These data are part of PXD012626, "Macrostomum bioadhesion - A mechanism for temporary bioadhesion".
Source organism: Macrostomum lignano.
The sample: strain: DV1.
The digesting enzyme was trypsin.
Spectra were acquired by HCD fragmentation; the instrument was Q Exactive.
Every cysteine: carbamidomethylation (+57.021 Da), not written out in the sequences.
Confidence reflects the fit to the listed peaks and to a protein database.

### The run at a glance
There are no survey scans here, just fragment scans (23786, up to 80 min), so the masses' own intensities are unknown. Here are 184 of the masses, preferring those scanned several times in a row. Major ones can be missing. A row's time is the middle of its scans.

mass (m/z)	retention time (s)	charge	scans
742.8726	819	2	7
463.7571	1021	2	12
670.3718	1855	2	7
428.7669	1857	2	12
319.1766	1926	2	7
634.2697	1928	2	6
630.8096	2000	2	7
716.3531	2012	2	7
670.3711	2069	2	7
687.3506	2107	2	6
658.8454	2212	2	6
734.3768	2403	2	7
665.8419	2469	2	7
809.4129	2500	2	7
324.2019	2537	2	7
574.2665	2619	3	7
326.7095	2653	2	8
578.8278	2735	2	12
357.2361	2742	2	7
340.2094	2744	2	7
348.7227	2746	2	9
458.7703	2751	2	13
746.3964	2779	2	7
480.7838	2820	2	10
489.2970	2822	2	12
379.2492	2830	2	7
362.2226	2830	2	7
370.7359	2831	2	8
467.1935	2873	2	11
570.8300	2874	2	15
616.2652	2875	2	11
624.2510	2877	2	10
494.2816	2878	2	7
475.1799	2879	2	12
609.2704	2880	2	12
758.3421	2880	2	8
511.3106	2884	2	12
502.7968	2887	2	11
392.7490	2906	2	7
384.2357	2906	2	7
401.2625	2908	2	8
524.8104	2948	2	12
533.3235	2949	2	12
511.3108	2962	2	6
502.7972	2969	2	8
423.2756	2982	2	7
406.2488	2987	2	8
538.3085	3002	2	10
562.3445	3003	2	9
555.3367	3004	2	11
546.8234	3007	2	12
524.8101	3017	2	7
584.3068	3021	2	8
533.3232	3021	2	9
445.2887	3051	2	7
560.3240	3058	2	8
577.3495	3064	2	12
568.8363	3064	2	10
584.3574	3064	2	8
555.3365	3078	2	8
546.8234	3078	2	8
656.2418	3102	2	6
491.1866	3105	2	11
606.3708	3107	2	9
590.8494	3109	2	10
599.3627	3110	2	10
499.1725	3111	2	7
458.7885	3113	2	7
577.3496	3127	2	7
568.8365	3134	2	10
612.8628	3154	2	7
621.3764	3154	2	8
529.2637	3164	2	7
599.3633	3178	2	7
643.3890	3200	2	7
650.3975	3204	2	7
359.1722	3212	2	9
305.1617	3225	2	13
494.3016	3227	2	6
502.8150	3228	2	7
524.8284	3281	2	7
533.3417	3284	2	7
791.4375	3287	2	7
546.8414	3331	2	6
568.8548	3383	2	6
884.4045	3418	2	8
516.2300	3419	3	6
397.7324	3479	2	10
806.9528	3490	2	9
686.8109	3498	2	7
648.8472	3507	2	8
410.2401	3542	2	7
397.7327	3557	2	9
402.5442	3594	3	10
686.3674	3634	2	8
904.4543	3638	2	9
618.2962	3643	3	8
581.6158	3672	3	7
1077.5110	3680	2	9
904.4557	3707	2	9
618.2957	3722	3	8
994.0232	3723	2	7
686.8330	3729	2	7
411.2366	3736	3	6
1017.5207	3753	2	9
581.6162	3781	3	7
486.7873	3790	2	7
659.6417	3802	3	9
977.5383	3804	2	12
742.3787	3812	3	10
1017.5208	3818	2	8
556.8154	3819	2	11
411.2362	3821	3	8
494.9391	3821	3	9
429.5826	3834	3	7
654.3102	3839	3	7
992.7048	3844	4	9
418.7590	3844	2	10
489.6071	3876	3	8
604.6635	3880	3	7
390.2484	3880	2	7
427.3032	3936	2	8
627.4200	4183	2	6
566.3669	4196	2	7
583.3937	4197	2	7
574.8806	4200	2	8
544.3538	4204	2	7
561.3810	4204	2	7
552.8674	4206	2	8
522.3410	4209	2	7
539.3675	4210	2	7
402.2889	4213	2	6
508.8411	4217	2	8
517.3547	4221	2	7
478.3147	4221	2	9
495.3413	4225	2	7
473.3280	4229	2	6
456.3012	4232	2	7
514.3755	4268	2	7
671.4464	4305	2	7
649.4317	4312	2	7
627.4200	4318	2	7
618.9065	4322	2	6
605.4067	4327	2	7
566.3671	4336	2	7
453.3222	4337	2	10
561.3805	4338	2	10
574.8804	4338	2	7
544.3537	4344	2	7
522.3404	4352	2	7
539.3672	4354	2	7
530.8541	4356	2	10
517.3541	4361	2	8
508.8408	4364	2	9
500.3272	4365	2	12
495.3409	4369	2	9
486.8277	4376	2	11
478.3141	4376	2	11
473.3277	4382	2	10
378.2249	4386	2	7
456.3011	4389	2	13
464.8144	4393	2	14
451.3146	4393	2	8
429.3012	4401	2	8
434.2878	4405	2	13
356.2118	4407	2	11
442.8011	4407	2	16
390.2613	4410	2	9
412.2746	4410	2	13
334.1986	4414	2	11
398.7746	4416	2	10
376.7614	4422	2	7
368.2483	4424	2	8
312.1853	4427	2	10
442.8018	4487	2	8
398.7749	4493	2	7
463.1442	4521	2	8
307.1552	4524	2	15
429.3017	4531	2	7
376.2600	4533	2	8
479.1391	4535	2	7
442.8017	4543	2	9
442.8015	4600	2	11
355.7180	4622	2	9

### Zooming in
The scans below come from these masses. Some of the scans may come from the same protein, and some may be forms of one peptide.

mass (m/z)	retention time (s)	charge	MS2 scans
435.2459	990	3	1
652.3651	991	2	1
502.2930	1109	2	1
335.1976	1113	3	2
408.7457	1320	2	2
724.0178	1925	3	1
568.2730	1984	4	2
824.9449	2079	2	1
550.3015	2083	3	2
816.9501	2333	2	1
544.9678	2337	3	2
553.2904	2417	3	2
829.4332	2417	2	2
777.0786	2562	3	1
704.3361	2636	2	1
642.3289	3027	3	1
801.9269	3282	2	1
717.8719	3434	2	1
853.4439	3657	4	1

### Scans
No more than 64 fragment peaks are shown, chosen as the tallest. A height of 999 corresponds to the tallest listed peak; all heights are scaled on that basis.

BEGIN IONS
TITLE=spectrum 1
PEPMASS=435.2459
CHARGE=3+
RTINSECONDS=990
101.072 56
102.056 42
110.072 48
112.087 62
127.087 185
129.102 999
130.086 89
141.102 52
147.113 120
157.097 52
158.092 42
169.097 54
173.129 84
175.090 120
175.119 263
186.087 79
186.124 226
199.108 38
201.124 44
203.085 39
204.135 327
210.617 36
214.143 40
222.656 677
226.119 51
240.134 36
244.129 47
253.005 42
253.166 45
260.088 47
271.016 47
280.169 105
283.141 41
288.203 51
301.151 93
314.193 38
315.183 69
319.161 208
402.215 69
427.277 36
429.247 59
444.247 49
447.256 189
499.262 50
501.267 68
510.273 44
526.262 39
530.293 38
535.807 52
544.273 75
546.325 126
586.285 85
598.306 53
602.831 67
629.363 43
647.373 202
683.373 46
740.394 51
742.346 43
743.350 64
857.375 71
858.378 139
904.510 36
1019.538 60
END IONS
Sequence: VGKDGSITVKDGK [very strong]
Source protein: Heat shock protein 60 (A0A1I8JF38)
What each peak is: 129.102 is a2 | 130.086 is y1-17 | 147.113 is y1 | 157.097 is b2 | 173.129 is int. SI-28 | 186.124 is y2-18 | 201.124 is int. SI | 204.135 is y2 | 244.129 is int. KD | 260.088 is int. DGS | 301.151 is y3-18 | 315.183 is y6-18^2 | 319.161 is y3 | 429.247 is y4-18 | 444.247 is y9-17^2 | 447.256 is y4 | 501.267 is y10-18^2 | 510.273 is y10^2 | 526.262 is b6-18 | 544.273 is b6 | 546.325 is y5 | 602.831 is y12^2 | 629.363 is y6-18 | 647.373 is y6 | 740.394 is b8-18 | 904.510 is y9 | 1019.538 is y10

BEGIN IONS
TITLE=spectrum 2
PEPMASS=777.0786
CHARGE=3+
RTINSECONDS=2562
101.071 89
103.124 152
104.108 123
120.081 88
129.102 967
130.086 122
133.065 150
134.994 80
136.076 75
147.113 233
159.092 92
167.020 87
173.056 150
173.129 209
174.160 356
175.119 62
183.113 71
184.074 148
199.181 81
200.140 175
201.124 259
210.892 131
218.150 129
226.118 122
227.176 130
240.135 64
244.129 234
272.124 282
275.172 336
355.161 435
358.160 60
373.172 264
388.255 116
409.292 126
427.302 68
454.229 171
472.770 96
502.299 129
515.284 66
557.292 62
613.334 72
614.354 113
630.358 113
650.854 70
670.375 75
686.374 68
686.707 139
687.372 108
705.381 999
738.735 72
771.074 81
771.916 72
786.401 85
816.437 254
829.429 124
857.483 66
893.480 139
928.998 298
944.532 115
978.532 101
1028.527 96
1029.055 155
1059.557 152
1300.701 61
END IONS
Sequence: DGVTVAKDIELQDKWQNIGAK at M+1 [very strong]
Source protein: Heat shock protein 60 (A0A1I8JF38)
What each peak is: 101.071 is imm. Q | 129.102 is y1-18 | 130.086 is y1-17 | 147.113 is y1 | 159.092 is imm. W | 173.056 is b2 | 200.140 is y2-18 | 201.124 is y2-17 | 218.150 is y2 | 244.129 is a3 | 272.124 is b3 | 275.172 is y3 | 355.161 is b4-18 | 358.160 is int. DIE | 373.172 is b4 | 388.255 is y4 | 454.229 is b5-18 | 472.770 is y8^2 | 502.299 is y5 | 613.334 is y6-17 | 630.358 is y6 | 650.854 is y11^2 | 686.374 is y18^3 | 686.707 is y18^3 isotope | 771.074 is parent-17^3 | 771.916 is y13^2 | 786.401 is b8 | 816.437 is y7 | 829.429 is y14^2 | 893.480 is y15^2 | 928.998 is y16^2 | 944.532 is y8 | 978.532 is y17^2 | 1028.527 is b10 | 1029.055 is y18^2 | 1059.557 is y9 | 1300.701 is y11

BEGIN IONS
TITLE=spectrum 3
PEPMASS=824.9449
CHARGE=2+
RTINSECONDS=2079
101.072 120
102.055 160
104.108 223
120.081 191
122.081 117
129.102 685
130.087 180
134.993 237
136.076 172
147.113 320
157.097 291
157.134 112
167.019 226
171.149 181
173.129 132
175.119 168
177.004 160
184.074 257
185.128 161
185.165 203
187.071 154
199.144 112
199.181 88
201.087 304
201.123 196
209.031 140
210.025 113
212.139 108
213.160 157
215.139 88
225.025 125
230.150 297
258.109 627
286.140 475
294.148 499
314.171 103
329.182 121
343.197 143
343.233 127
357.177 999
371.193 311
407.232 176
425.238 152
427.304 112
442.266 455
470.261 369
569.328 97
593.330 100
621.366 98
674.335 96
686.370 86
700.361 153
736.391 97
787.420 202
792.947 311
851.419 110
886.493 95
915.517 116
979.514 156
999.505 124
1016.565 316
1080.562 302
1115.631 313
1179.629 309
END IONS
Sequence: VGEAIVTKDDTLLM(ox)K [very strong]
Source protein: Heat shock protein 60 (A0A1I8JF38)
What each peak is: 102.055 is imm. E | 129.102 is a2 | 130.087 is y1-17 | 147.113 is y1 | 157.097 is b2 | 230.150 is y2-64 | 258.109 is int. GEA | 286.140 is b3 | 294.148 is y2 | 314.171 is int. EAI | 329.182 is a4 | 343.233 is y3-64 | 357.177 is b4 | 371.193 is int. GEAI | 407.232 is y3 | 442.266 is a5 | 470.261 is b5 | 569.328 is b6 | 621.366 is y5 | 736.391 is y6 | 787.420 is y7-64 | 792.947 is parent-64^2 | 851.419 is y7 | 915.517 is y8-64 | 979.514 is y8 | 1016.565 is y9-64 | 1080.562 is y9 | 1115.631 is y10-64 | 1179.629 is y10

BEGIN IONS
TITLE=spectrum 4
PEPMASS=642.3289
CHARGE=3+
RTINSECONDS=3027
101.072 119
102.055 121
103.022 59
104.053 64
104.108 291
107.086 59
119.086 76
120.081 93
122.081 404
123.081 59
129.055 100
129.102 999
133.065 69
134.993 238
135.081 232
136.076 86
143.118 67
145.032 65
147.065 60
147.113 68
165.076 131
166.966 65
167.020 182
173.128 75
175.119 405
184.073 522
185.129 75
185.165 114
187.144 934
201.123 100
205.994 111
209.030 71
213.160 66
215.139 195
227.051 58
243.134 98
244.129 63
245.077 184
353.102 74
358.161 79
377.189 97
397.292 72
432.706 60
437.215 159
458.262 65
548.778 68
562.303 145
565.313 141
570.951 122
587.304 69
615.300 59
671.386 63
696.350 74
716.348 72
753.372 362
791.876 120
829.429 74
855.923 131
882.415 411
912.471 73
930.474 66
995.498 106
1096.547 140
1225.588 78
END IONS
Sequence: TLKDELETIEGMKFDR [very strong]
Source protein: Heat shock protein 60 (A0A1I8JF38)
What each peak is: 102.055 is imm. E | 104.053 is imm. M | 120.081 is imm. F | 175.119 is y1 | 187.144 is a2 | 215.139 is b2 | 243.134 is int. EL | 244.129 is int. KD | 245.077 is int. DE | 358.161 is int. DEL | 377.189 is y6^2 | 432.706 is y7-18^2 | 437.215 is y3 | 458.262 is b4 | 548.778 is y9^2 | 565.313 is y4 | 570.951 is y14^3 | 587.304 is b5 | 696.350 is y5 | 753.372 is y6 | 791.876 is y13^2 | 829.429 is b7 | 855.923 is y14^2 | 882.415 is y7 | 912.471 is y15^2 | 930.474 is b8 | 995.498 is y8 | 1096.547 is y9 | 1225.588 is y10

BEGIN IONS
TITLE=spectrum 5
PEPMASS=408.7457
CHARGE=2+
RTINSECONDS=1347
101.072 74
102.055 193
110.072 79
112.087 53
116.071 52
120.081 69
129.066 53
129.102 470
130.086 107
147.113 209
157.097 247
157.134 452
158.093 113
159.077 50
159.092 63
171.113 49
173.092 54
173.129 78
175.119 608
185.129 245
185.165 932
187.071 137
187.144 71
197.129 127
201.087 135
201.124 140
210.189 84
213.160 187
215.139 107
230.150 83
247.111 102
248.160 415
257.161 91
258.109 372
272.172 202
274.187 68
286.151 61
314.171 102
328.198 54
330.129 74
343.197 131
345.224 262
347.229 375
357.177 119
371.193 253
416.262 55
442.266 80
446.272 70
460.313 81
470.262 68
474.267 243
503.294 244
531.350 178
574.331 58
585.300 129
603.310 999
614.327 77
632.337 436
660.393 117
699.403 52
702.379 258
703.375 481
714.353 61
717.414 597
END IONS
Against scan 3, the neutral mass is about 832.40 Da lighter. The peaks in common include that scan's b2, b4, b5 and y1. Moved by the same mass: scan 3's y9 to 248.160 (y2 here), y10 to 347.229 (y3 here).
Sequence: VGEAIVTK [very strong]
Source protein: Heat shock protein 60 (A0A1I8JF38)
What each peak is: 102.055 is imm. E | 129.102 is a2 | 130.086 is y1-17 | 147.113 is y1 | 157.097 is b2 | 230.150 is y2-18 | 248.160 is y2 | 258.109 is int. GEA | 314.171 is int. EAI | 347.229 is y3 | 357.177 is b4 | 371.193 is int. GEAI | 442.266 is a5 | 460.313 is y4 | 470.262 is b5 | 531.350 is y5 | 660.393 is y6 | 699.403 is y7-18 | 717.414 is y7

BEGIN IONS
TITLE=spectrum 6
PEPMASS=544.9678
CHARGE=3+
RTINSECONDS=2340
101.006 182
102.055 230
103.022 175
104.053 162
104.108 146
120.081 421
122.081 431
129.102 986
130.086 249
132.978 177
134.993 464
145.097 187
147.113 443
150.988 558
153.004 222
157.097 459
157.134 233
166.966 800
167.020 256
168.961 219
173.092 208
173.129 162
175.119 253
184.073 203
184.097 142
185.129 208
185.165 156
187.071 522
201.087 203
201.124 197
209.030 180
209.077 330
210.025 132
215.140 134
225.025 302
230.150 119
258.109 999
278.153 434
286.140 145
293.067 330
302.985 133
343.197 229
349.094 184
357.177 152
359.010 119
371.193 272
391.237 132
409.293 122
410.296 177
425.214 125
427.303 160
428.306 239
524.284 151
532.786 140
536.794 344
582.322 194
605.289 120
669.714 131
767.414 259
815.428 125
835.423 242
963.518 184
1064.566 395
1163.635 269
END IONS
Compared with scan 3, the neutral mass is about 15.99 Da lighter. The peaks in common include scan 3's b2, b3, b4 and y1. Shifted by that mass: scan 3's y2 to 278.153, y3 to 391.237, y7 to 835.423, y8 to 963.518, y9 to 1064.566.
Sequence: VGEAIVTKDDTLLMK [very strong]
Source protein: Heat shock protein 60 (A0A1I8JF38)
What each peak is: 102.055 is imm. E | 104.053 is imm. M | 129.102 is a2 | 130.086 is y1-17 | 147.113 is y1 | 157.097 is b2 | 258.109 is int. GEA | 278.153 is y2 | 286.140 is b3 | 357.177 is b4 | 371.193 is int. GEAI | 391.237 is y3 | 532.786 is y9^2 | 582.322 is y10^2 | 767.414 is y14^2 | 835.423 is y7 | 963.518 is y8 | 1064.566 is y9 | 1163.635 is y10

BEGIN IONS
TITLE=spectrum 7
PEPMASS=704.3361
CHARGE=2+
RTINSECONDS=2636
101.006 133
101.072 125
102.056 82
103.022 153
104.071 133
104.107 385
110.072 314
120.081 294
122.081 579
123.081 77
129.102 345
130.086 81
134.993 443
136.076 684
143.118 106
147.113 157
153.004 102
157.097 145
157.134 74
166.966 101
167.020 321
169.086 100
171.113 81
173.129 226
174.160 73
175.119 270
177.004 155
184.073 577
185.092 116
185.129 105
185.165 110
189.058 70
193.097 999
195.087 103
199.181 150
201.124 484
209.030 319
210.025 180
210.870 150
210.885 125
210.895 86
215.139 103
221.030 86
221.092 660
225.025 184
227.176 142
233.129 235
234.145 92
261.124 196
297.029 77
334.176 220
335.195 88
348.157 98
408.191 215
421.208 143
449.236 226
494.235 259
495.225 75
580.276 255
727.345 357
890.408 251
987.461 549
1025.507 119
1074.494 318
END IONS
Sequence: GYISPYFMNTSK [very strong]
Source protein: Heat shock protein 60 (A0A1I8JF38)
What each peak is: 120.081 is imm. F | 129.102 is y1-18 | 130.086 is y1-17 | 136.076 is imm. Y | 147.113 is y1 | 193.097 is a2 | 221.092 is b2 | 234.145 is y2 | 334.176 is b3 | 335.195 is y3 | 348.157 is int. SPY | 408.191 is int. PYF | 421.208 is b4 | 449.236 is y4 | 494.235 is y8^2 | 495.225 is int. SPYF | 580.276 is y5 | 727.345 is y6 | 890.408 is y7 | 987.461 is y8 | 1074.494 is y9

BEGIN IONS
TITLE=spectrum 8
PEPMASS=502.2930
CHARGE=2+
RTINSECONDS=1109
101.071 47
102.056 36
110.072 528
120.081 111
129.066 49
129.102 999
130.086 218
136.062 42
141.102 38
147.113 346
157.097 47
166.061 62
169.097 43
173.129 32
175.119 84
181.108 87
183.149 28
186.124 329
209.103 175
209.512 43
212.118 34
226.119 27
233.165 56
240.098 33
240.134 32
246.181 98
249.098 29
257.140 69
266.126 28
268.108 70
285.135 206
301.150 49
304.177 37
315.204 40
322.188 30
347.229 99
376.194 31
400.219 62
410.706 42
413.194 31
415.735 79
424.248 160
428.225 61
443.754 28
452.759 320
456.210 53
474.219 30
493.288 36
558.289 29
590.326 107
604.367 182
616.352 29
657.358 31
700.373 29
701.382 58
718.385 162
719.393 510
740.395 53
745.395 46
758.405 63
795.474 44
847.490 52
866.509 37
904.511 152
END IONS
Compared with scan 1, this peptide measures about 300.14 Da lighter. Recurring here: scan 1's b2 and y1. Shifted by that mass, divided by the ion's charge: scan 1's y5 to 246.181 (y2 here), y6 to 347.229 (y3 here), y9 to 604.367 (y6 here), y10 to 719.393 (y7 here), y12^2 to 452.759 (y9^2 here).
Sequence: VGKDGSITVK [very strong]
Source protein: Heat shock protein 60 (A0A1I8JF38)
What each peak is: 129.102 is a2 | 130.086 is y1-17 | 147.113 is y1 | 157.097 is b2 | 186.124 is int. GK | 246.181 is y2 | 301.150 is int. GKD | 347.229 is y3 | 400.219 is b4 | 415.735 is y8-17^2 | 424.248 is y8^2 | 443.754 is y9-18^2 | 452.759 is y9^2 | 493.288 is parent-18^2 | 604.367 is y6 | 657.358 is b7 | 701.382 is y7-18 | 719.393 is y7 | 740.395 is b8-18 | 758.405 is b8 | 847.490 is y8 | 904.511 is y9
Probable co-eluting peptide: FHQTIGGSR, charge 2, m/z 501.76; its peaks: 175.119 is y1 | 285.135 is b2 | 376.194 is y4 | 413.194 is b3 | 590.326 is y6 | 718.385 is y7

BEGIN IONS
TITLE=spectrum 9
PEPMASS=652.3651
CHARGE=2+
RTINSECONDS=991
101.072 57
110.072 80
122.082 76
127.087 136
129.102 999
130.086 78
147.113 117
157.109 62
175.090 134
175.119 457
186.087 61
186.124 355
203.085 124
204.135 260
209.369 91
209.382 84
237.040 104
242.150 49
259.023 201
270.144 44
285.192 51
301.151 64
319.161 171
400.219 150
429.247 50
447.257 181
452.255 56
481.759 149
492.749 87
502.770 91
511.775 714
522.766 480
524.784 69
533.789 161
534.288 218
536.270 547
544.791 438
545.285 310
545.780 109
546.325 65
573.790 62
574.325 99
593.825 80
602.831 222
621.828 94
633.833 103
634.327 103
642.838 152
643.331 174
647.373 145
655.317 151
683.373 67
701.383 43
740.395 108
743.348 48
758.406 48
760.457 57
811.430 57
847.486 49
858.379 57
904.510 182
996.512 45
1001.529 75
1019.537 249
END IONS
Same neutral mass as scan 1, in a different charge state and at about the same time. The peaks in common include that scan's y2, y3, y4, y5, y6, y9, y10 and y12^2.
Sequence: VGKDGSITVKDGK [very strong]
Source protein: Heat shock protein 60 (A0A1I8JF38)
What each peak is: 129.102 is a2 | 130.086 is y1-17 | 147.113 is y1 | 186.124 is y2-18 | 204.135 is y2 | 285.192 is b3 | 301.151 is y3-18 | 319.161 is y3 | 400.219 is b4 | 429.247 is y4-18 | 447.257 is y4 | 546.325 is y5 | 574.325 is y11^2 | 593.825 is y12-18^2 | 602.831 is y12^2 | 647.373 is y6 | 740.395 is b8-18 | 758.406 is b8 | 760.457 is y7 | 847.486 is y8 | 904.510 is y9 | 1001.529 is y10-18 | 1019.537 is y10

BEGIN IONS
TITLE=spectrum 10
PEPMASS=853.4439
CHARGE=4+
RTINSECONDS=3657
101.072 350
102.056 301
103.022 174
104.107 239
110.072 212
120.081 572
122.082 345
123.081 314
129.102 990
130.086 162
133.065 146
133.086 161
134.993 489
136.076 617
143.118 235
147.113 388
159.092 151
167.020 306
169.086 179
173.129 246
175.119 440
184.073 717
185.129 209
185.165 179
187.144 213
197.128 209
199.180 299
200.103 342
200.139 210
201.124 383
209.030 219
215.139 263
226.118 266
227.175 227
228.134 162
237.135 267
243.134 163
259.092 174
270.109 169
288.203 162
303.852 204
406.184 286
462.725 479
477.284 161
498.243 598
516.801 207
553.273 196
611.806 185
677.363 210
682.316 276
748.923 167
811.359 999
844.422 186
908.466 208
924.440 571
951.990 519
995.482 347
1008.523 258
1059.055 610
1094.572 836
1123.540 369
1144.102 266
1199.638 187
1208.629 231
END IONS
Sequence: HVSTQEEIAQVATISANGDRDIGNLIAEAMKK at M+1 [strong]
Source protein: Heat shock protein 60 (A0A1I8JF38)
What each peak is: 101.072 is imm. Q | 102.056 is imm. E | 110.072 is imm. H | 129.102 is y1-18 | 130.086 is y1-17 | 147.113 is y1 | 173.129 is int. IS-28 | 185.129 is int. IA | 187.144 is int. TI-28 | 197.128 is int. TI-18 | 199.180 is int. LI-28 | 200.103 is int. AQ | 200.139 is int. QV-28 | 201.124 is int. IS | 215.139 is int. TI | 227.175 is int. LI | 228.134 is int. QV | 237.135 is b2 | 243.134 is int. EI | 259.092 is int. EE | 406.184 is b7^2 | 462.725 is b8^2 | 477.284 is y4 | 498.243 is b9^2 | 553.273 is b5 | 611.806 is b11^2 | 677.363 is y6 | 682.316 is b6 | 811.359 is b7 | 908.466 is y17^2 | 924.440 is b8 | 951.990 is y18^2 | 995.482 is b9 | 1008.523 is y19^2 | 1059.055 is y20^2 | 1094.572 is y21^2 | 1123.540 is b10 | 1144.102 is y22^2

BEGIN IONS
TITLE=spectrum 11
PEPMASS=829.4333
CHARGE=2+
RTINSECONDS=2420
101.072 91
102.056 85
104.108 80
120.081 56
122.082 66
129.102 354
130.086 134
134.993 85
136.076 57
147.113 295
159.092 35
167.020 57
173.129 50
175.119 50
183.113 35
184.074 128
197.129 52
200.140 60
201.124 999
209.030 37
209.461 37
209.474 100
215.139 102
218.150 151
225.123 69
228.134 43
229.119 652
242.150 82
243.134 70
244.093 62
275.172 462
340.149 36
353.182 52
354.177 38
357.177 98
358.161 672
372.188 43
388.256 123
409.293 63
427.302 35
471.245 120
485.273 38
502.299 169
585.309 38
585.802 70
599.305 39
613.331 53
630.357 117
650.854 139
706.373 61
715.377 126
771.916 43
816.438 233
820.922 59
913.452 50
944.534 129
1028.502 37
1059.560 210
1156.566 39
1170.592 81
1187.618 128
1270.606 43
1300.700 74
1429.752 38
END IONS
Sequence: DIELQDKWQNIGAK [very strong]
Source protein: Heat shock protein 60 (A0A1I8JF38)
What each peak is: 101.072 is imm. Q | 102.056 is imm. E | 129.102 is y1-18 | 130.086 is y1-17 | 147.113 is y1 | 159.092 is imm. W | 200.140 is y2-18 | 201.124 is a2 | 215.139 is int. IE-28 | 218.150 is y2 | 225.123 is int. IE-18 | 228.134 is int. NI | 229.119 is b2 | 242.150 is int. LQ | 243.134 is int. IE | 244.093 is int. QD | 275.172 is y3 | 340.149 is b3-18 | 357.177 is int. LQD | 358.161 is b3 | 372.188 is int. QDK | 388.256 is y4 | 471.245 is b4 | 485.273 is y5-17 | 502.299 is y5 | 585.309 is y10-18^2 | 585.802 is y10-17^2 | 599.305 is b5 | 613.331 is y6-17 | 630.357 is y6 | 650.854 is y11^2 | 706.373 is y12-18^2 | 715.377 is y12^2 | 771.916 is y13^2 | 816.438 is y7 | 820.922 is parent-17^2 | 944.534 is y8 | 1028.502 is b8 | 1059.560 is y9 | 1156.566 is b9 | 1170.592 is y10-17 | 1187.618 is y10 | 1270.606 is b10 | 1300.700 is y11 | 1429.752 is y12

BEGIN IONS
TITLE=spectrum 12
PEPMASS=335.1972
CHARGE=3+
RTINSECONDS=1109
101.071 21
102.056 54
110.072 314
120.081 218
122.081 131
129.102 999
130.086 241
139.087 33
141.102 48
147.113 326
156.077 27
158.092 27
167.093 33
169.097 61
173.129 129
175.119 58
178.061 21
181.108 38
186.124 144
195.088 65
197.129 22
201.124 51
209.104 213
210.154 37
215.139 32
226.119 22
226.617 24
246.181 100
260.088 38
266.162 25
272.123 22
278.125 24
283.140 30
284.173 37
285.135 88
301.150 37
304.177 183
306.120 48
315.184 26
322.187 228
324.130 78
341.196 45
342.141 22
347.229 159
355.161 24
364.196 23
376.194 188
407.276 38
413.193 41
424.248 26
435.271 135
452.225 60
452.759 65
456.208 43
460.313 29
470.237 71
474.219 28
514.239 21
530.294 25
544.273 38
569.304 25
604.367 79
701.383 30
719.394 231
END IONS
Same neutral mass as scan 8, at another charge and at about the same time. Recurring here: scan 8's y1, y2, y3, y6, y7, y8^2 and y9^2.
Sequence: VGKDGSITVK [very strong]
Source protein: Heat shock protein 60 (A0A1I8JF38)
What each peak is: 129.102 is a2 | 130.086 is y1-17 | 139.087 is b2-18 | 147.113 is y1 | 173.129 is int. SI-28 | 186.124 is int. GK | 197.129 is int. IT-18 | 201.124 is int. SI | 215.139 is int. IT | 246.181 is y2 | 260.088 is int. DGS | 301.150 is int. GKD | 347.229 is y3 | 424.248 is y8^2 | 452.759 is y9^2 | 460.313 is y4 | 544.273 is b6 | 604.367 is y6 | 701.383 is y7-18 | 719.394 is y7

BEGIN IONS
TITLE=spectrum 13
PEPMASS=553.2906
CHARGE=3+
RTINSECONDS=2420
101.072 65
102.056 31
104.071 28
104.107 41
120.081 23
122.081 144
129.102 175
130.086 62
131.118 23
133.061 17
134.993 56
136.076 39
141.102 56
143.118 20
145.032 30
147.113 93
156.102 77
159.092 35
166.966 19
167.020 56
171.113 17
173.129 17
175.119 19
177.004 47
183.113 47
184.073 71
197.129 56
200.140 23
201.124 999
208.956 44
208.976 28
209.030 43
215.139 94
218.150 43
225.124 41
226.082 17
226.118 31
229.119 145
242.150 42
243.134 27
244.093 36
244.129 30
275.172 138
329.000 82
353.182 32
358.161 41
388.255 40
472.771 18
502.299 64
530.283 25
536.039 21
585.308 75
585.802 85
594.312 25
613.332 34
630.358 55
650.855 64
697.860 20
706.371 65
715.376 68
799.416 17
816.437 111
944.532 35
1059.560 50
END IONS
Same neutral mass as scan 11, in a different charge state and at about the same time. Shared peaks include that scan's y4, y5, y6, y7, y8, y9, y11^2 and y12^2.
Sequence: DIELQDKWQNIGAK [very strong]
Source protein: Heat shock protein 60 (A0A1I8JF38)
What each peak is: 101.072 is imm. Q | 102.056 is imm. E | 129.102 is y1-18 | 130.086 is y1-17 | 143.118 is int. IG-28 | 147.113 is y1 | 159.092 is imm. W | 171.113 is int. IG | 200.140 is y2-18 | 201.124 is a2 | 215.139 is int. IE-28 | 218.150 is y2 | 225.124 is int. IE-18 | 229.119 is b2 | 242.150 is int. LQ | 243.134 is int. IE | 244.093 is int. QD | 244.129 is int. DK | 275.172 is y3 | 358.161 is b3 | 388.255 is y4 | 472.771 is y8^2 | 502.299 is y5 | 530.283 is y9^2 | 585.308 is y10-18^2 | 585.802 is y10-17^2 | 594.312 is y10^2 | 613.332 is y6-17 | 630.358 is y6 | 650.855 is y11^2 | 706.371 is y12-18^2 | 715.376 is y12^2 | 799.416 is y7-17 | 816.437 is y7 | 944.532 is y8 | 1059.560 is y9

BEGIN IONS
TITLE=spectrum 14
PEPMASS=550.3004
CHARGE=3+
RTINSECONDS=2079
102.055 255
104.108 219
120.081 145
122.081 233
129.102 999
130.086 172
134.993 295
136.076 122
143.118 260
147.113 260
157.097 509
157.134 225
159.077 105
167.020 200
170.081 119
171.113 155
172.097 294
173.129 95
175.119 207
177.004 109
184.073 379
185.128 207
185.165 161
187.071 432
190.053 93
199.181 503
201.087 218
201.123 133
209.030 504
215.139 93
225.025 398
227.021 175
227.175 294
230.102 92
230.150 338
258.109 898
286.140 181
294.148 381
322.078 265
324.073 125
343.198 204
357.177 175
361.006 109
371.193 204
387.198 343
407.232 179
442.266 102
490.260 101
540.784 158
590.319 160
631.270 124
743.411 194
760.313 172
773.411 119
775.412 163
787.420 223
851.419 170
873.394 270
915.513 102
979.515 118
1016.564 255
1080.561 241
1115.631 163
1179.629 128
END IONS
Same neutral mass as scan 3, at another charge and at about the same time. Shared peaks include scan 3's b4, y1, y2, y3, y7, y8, y9 and y10.
Sequence: VGEAIVTKDDTLLM(ox)K [very strong]
Source protein: Heat shock protein 60 (A0A1I8JF38)
What each peak is: 102.055 is imm. E | 129.102 is a2 | 130.086 is y1-17 | 147.113 is y1 | 157.097 is b2 | 230.150 is y2-64 | 258.109 is int. GEA | 286.140 is b3 | 294.148 is y2 | 357.177 is b4 | 371.193 is int. GEAI | 407.232 is y3 | 490.260 is y8^2 | 540.784 is y9^2 | 590.319 is y10^2 | 743.411 is y14-64^2 | 775.412 is y14^2 | 787.420 is y7-64 | 851.419 is y7 | 915.513 is y8-64 | 979.515 is y8 | 1016.564 is y9-64 | 1080.561 is y9 | 1115.631 is y10-64 | 1179.629 is y10

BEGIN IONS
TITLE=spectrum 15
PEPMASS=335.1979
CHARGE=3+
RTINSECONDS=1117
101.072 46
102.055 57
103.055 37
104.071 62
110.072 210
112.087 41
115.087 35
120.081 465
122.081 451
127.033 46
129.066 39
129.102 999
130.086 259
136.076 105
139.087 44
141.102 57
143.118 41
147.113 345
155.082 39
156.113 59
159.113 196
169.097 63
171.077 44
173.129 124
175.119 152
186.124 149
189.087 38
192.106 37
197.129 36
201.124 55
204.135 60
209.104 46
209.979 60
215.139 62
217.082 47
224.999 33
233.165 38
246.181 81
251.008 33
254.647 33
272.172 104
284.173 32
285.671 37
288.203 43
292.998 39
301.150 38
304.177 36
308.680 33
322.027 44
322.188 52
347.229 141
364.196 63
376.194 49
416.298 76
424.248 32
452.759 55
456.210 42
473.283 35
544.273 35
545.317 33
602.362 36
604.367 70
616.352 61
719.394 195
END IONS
Same neutral mass as scan 8, in a different charge state and at about the same time. Recurring here: that scan's y1, y2, y3, y6, y7, y8^2 and y9^2.
Sequence: VGKDGSITVK [very strong]
Source protein: Heat shock protein 60 (A0A1I8JF38)
What each peak is: 129.102 is a2 | 130.086 is y1-17 | 139.087 is b2-18 | 147.113 is y1 | 246.181 is y2 | 301.150 is int. GKD | 347.229 is y3 | 424.248 is y8^2 | 452.759 is y9^2 | 544.273 is b6 | 604.367 is y6 | 719.394 is y7

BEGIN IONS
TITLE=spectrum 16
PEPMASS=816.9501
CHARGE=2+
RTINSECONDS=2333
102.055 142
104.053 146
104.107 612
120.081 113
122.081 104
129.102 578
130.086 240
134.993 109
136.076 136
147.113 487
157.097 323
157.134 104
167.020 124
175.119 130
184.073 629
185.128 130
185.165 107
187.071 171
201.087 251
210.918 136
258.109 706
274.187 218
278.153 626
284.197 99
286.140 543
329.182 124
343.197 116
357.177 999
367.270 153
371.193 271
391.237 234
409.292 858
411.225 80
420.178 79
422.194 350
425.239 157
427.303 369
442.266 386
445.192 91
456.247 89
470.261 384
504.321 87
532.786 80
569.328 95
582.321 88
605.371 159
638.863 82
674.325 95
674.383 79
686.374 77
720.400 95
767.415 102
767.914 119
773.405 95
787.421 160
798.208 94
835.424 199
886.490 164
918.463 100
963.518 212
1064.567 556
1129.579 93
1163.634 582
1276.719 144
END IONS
Same neutral mass as scan 6, in a different charge state and at about the same time. The peaks in common include scan 6's y3, y7, y8, y9, y9^2, y10, y10^2 and y14^2.
Sequence: VGEAIVTKDDTLLMK [very strong]
Source protein: Heat shock protein 60 (A0A1I8JF38)
What each peak is: 102.055 is imm. E | 104.053 is imm. M | 129.102 is a2 | 130.086 is y1-17 | 147.113 is y1 | 157.097 is b2 | 157.134 is int. AI-28 | 185.128 is int. AI | 187.071 is int. GE | 201.087 is int. EA | 258.109 is int. GEA | 278.153 is y2 | 284.197 is int. AIV | 286.140 is b3 | 329.182 is a4 | 357.177 is b4 | 371.193 is int. GEAI | 391.237 is y3 | 442.266 is a5 | 445.192 is int. DDTL | 470.261 is b5 | 504.321 is y4 | 532.786 is y9^2 | 569.328 is b6 | 582.321 is y10^2 | 605.371 is y5 | 638.863 is y11^2 | 674.383 is y12^2 | 720.400 is y6 | 767.415 is y14^2 | 767.914 is y14^2 isotope | 835.424 is y7 | 963.518 is y8 | 1064.567 is y9 | 1129.579 is b11 | 1163.634 is y10 | 1276.719 is y11

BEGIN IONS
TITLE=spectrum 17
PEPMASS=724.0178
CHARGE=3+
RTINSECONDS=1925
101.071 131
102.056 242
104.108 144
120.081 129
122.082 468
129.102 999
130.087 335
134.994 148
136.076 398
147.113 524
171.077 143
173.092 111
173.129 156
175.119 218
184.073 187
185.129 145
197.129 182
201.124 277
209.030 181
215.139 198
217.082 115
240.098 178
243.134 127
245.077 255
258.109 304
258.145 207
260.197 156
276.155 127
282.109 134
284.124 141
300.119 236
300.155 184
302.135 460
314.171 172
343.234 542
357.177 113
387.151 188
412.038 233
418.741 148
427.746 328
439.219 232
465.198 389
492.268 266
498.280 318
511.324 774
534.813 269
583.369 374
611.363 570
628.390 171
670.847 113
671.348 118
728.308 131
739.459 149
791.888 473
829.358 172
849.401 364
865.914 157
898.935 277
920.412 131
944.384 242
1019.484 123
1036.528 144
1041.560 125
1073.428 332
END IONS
Sequence: RVNQIKDEIEDTSSDYEK at M+1 [very strong]
Source protein: Heat shock protein 60 (A0A1I8JF38)
What each peak is: 101.071 is imm. Q | 102.056 is imm. E | 120.081 is b2-17^2 | 129.102 is y1-18 | 130.087 is y1-17 | 136.076 is imm. Y | 147.113 is y1 | 258.145 is y2-18 | 276.155 is y2 | 418.741 is b7-18^2 | 427.746 is b7^2 | 439.219 is y3 | 492.268 is b8^2 | 498.280 is b4 | 583.369 is a5 | 611.363 is b5 | 670.847 is b11^2 | 671.348 is b11^2 isotope | 728.308 is y6 | 739.459 is b6 | 829.358 is y7 | 865.914 is b15^2 | 944.384 is y8 | 1073.428 is y9

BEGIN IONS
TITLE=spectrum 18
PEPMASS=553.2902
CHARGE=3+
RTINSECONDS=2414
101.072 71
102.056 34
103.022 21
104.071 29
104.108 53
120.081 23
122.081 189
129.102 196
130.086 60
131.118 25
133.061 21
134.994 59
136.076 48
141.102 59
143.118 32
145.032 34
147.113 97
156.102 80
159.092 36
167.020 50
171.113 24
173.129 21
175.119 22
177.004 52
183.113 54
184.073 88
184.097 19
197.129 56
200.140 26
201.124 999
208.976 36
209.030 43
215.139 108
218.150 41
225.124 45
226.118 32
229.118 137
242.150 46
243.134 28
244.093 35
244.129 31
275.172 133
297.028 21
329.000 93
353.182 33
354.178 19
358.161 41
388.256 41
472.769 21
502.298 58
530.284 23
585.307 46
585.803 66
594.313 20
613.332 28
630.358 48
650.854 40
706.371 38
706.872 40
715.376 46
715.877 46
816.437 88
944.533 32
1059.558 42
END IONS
The same precursor as scan 13 and at about the same time. Shared peaks include that scan's y7, y8, y8^2, y9, y9^2, y10^2, y11^2 and y12^2.
Sequence: DIELQDKWQNIGAK [very strong]
Source protein: Heat shock protein 60 (A0A1I8JF38)
What each peak is: 101.072 is imm. Q | 102.056 is imm. E | 129.102 is y1-18 | 130.086 is y1-17 | 143.118 is int. IG-28 | 147.113 is y1 | 159.092 is imm. W | 171.113 is int. IG | 200.140 is y2-18 | 201.124 is a2 | 215.139 is int. IE-28 | 218.150 is y2 | 225.124 is int. IE-18 | 229.118 is b2 | 242.150 is int. LQ | 243.134 is int. IE | 244.093 is int. QD | 244.129 is int. DK | 275.172 is y3 | 358.161 is b3 | 388.256 is y4 | 472.769 is y8^2 | 502.298 is y5 | 530.284 is y9^2 | 585.307 is y10-18^2 | 585.803 is y10-17^2 | 594.313 is y10^2 | 613.332 is y6-17 | 630.358 is y6 | 650.854 is y11^2 | 706.371 is y12-18^2 | 706.872 is y12-18^2 isotope | 715.376 is y12^2 | 715.877 is y12^2 isotope | 816.437 is y7 | 944.533 is y8 | 1059.558 is y9

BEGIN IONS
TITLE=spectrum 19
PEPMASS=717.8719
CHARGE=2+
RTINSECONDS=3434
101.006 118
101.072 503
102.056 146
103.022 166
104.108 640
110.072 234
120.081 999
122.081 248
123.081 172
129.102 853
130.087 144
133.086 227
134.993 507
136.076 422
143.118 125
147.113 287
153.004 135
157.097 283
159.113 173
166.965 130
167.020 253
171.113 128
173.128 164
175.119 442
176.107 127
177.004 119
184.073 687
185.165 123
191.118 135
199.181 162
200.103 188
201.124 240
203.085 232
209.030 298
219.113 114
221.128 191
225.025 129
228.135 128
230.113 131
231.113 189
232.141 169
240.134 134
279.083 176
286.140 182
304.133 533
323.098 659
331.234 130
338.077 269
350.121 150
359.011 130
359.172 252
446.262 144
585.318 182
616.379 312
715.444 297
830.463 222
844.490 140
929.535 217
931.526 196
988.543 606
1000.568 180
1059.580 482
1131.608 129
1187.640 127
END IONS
Sequence: GVM(ox)MAVDAVVDALK [very strong]
Source protein: Heat shock protein 60 (A0A1I8JF38)
What each peak is: 129.102 is a2 | 130.087 is y1-17 | 147.113 is y1 | 157.097 is b2 | 240.134 is b3-64 | 286.140 is int. AVD | 304.133 is b3 | 331.234 is y3 | 350.121 is int. M(ox)MA | 446.262 is y4 | 830.463 is y8 | 929.535 is y9 | 1000.568 is y10 | 1131.608 is y11

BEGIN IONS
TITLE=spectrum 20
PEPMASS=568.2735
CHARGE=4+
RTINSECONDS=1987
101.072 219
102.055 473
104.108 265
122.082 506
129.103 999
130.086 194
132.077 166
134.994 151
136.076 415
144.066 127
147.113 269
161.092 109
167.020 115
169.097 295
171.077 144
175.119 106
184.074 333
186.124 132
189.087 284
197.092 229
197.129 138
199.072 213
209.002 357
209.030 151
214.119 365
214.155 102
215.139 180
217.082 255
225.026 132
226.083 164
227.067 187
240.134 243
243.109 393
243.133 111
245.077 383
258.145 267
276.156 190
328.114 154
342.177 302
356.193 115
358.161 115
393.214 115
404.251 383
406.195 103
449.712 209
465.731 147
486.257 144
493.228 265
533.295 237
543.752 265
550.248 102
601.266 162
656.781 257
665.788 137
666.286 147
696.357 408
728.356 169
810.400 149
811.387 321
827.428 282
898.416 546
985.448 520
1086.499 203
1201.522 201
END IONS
Sequence: VNQIKDEIEDTSSDYEKEK [very strong]
Source protein: Heat shock protein 60 (A0A1I8JF38)
What each peak is: 101.072 is imm. Q | 102.055 is imm. E | 129.103 is y1-18 | 130.086 is y1-17 | 136.076 is imm. Y | 147.113 is y1 | 161.092 is int. TS-28 | 171.077 is int. TS-18 | 186.124 is a2 | 189.087 is int. TS | 197.092 is b2-17 | 199.072 is int. DT-18 | 214.119 is b2 | 215.139 is int. EI-28 | 217.082 is int. DT | 227.067 is int. DE-18 | 243.109 is int. NQ | 243.133 is int. EI | 245.077 is int. DE | 258.145 is y2-18 | 276.156 is y2 | 342.177 is b3 | 356.193 is int. NQI | 358.161 is int. DEI | 404.251 is y3 | 406.195 is y6^2 | 449.712 is y7^2 | 486.257 is int. IKDE | 493.228 is y8^2 | 533.295 is y4 | 543.752 is y9^2 | 550.248 is int. YEKE | 601.266 is y10^2 | 656.781 is y11-18^2 | 665.788 is y11^2 | 666.286 is y11^2 isotope | 696.357 is y5 | 810.400 is b7-17 | 811.387 is y6 | 827.428 is b7 | 898.416 is y7 | 985.448 is y8 | 1086.499 is y9 | 1201.522 is y10

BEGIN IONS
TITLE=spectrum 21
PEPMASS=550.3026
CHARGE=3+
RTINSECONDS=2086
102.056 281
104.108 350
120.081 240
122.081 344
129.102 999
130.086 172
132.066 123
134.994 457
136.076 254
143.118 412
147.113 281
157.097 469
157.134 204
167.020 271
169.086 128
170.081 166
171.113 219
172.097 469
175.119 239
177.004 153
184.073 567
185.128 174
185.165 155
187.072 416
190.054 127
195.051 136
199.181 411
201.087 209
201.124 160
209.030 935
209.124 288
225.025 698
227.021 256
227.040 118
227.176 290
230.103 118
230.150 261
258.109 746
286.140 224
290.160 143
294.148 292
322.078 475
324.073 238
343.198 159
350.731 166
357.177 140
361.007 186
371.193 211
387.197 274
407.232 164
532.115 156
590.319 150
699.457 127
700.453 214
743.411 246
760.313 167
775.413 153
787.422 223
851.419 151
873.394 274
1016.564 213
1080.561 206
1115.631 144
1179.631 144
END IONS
Same precursor as scan 14 and at about the same time. Recurring here: scan 14's y1, y2, y3, y7, y9, y10, y10^2 and y14^2.
Sequence: VGEAIVTKDDTLLM(ox)K [very strong]
Source protein: Heat shock protein 60 (A0A1I8JF38)
What each peak is: 102.056 is imm. E | 129.102 is a2 | 130.086 is y1-17 | 147.113 is y1 | 157.097 is b2 | 230.150 is y2-64 | 258.109 is int. GEA | 286.140 is b3 | 294.148 is y2 | 357.177 is b4 | 371.193 is int. GEAI | 407.232 is y3 | 590.319 is y10^2 | 743.411 is y14-64^2 | 775.413 is y14^2 | 787.422 is y7-64 | 851.419 is y7 | 1016.564 is y9-64 | 1080.561 is y9 | 1115.631 is y10-64 | 1179.631 is y10

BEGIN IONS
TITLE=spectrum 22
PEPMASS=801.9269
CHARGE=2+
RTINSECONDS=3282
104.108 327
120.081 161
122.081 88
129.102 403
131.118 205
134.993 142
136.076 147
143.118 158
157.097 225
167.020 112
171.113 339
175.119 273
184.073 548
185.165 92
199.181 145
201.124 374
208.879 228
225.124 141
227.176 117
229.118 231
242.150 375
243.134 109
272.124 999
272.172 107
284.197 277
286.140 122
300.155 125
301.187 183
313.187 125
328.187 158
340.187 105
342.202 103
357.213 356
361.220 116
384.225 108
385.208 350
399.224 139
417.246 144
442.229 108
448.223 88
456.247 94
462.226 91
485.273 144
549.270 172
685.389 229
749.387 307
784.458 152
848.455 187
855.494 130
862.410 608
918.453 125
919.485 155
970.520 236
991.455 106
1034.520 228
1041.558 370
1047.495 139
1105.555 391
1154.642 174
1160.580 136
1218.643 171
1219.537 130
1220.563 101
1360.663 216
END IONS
Sequence: GVDILADAVSITM(ox)GPK [very strong]
Source protein: Heat shock protein 60 (A0A1I8JF38)
What each peak is: 129.102 is a2 | 157.097 is b2 | 272.124 is b3 | 286.140 is int. DAV | 300.155 is int. LAD | 301.187 is y3 | 328.187 is int. VDI | 342.202 is int. DIL | 357.213 is a4 | 384.225 is y4-64 | 385.208 is b4 | 448.223 is y4 | 485.273 is y5-64 | 549.270 is y5 | 685.389 is y7-64 | 749.387 is y7 | 784.458 is y8-64 | 848.455 is y8 | 855.494 is y9-64 | 919.485 is y9 | 970.520 is y10-64 | 1034.520 is y10 | 1041.558 is y11-64 | 1105.555 is y11 | 1154.642 is y12-64 | 1218.643 is y12

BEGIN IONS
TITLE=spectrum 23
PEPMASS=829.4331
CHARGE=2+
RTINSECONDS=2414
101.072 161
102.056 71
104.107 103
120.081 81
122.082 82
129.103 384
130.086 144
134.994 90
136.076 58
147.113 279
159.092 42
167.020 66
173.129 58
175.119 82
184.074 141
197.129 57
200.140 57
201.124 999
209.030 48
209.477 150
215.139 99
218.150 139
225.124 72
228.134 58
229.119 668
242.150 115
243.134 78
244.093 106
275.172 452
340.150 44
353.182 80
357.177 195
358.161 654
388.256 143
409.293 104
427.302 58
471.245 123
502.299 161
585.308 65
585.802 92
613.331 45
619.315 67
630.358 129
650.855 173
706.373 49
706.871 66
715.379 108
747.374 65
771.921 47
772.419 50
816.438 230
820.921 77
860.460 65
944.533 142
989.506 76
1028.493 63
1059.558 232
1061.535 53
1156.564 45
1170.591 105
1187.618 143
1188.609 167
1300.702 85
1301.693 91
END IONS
Same precursor as scan 11 and at about the same time. The peaks in common include that scan's y7, y8, y9, y10, y11, y11^2, y12^2 and y13^2.
Sequence: DIELQDKWQNIGAK [very strong]
Source protein: Heat shock protein 60 (A0A1I8JF38)
What each peak is: 101.072 is imm. Q | 102.056 is imm. E | 129.103 is y1-18 | 130.086 is y1-17 | 147.113 is y1 | 159.092 is imm. W | 200.140 is y2-18 | 201.124 is a2 | 215.139 is int. IE-28 | 218.150 is y2 | 225.124 is int. IE-18 | 228.134 is int. NI | 229.119 is b2 | 242.150 is int. LQ | 243.134 is int. IE | 244.093 is int. QD | 275.172 is y3 | 340.150 is b3-18 | 357.177 is int. LQD | 358.161 is b3 | 388.256 is y4 | 471.245 is b4 | 502.299 is y5 | 585.308 is y10-18^2 | 585.802 is y10-17^2 | 613.331 is y6-17 | 630.358 is y6 | 650.855 is y11^2 | 706.373 is y12-18^2 | 706.871 is y12-18^2 isotope | 715.379 is y12^2 | 747.374 is b13-18^2 | 771.921 is y13^2 | 772.419 is y13^2 isotope | 816.438 is y7 | 820.921 is parent-17^2 | 944.533 is y8 | 1059.558 is y9 | 1156.564 is b9 | 1170.591 is y10-17 | 1187.618 is y10 | 1300.702 is y11

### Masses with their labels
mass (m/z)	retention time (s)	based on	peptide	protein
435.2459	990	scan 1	VGKDGSITVKDGK	Heat shock protein 60 (A0A1I8JF38)
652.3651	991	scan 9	VGKDGSITVKDGK	Heat shock protein 60 (A0A1I8JF38)
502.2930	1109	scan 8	VGKDGSITVK	Heat shock protein 60 (A0A1I8JF38)
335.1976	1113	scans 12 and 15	VGKDGSITVK	Heat shock protein 60 (A0A1I8JF38)
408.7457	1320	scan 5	VGEAIVTK	Heat shock protein 60 (A0A1I8JF38)
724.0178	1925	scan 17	RVNQIKDEIEDTSSDYEK at M+1	Heat shock protein 60 (A0A1I8JF38)
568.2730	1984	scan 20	VNQIKDEIEDTSSDYEKEK	Heat shock protein 60 (A0A1I8JF38)
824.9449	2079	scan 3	VGEAIVTKDDTLLM(ox)K	Heat shock protein 60 (A0A1I8JF38)
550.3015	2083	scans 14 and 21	VGEAIVTKDDTLLM(ox)K	Heat shock protein 60 (A0A1I8JF38)
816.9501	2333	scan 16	VGEAIVTKDDTLLMK	Heat shock protein 60 (A0A1I8JF38)
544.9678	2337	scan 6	VGEAIVTKDDTLLMK	Heat shock protein 60 (A0A1I8JF38)
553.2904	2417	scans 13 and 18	DIELQDKWQNIGAK	Heat shock protein 60 (A0A1I8JF38)
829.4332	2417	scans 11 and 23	DIELQDKWQNIGAK	Heat shock protein 60 (A0A1I8JF38)
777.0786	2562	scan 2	DGVTVAKDIELQDKWQNIGAK at M+1	Heat shock protein 60 (A0A1I8JF38)
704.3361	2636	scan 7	GYISPYFMNTSK	Heat shock protein 60 (A0A1I8JF38)
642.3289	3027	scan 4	TLKDELETIEGMKFDR	Heat shock protein 60 (A0A1I8JF38)
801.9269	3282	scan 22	GVDILADAVSITM(ox)GPK	Heat shock protein 60 (A0A1I8JF38)
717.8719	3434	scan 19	GVM(ox)MAVDAVVDALK	Heat shock protein 60 (A0A1I8JF38)
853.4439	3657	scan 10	HVSTQEEIAQVATISANGDRDIGNLIAEAMKK at M+1	Heat shock protein 60 (A0A1I8JF38)

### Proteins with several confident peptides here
- Scans 1, 2, 3, 4, 5, 6, 7, 8, 9, 10, 11, 12, 13, 14, 15, 16, 17, 18, 19, 20, 21, 22 and 23: 13 peptides of Heat shock protein 60 (A0A1I8JF38). These scans cover residues 46-61, 79-99, 146-159, 164-236, 348-362 and 373-392 of its 584 residues.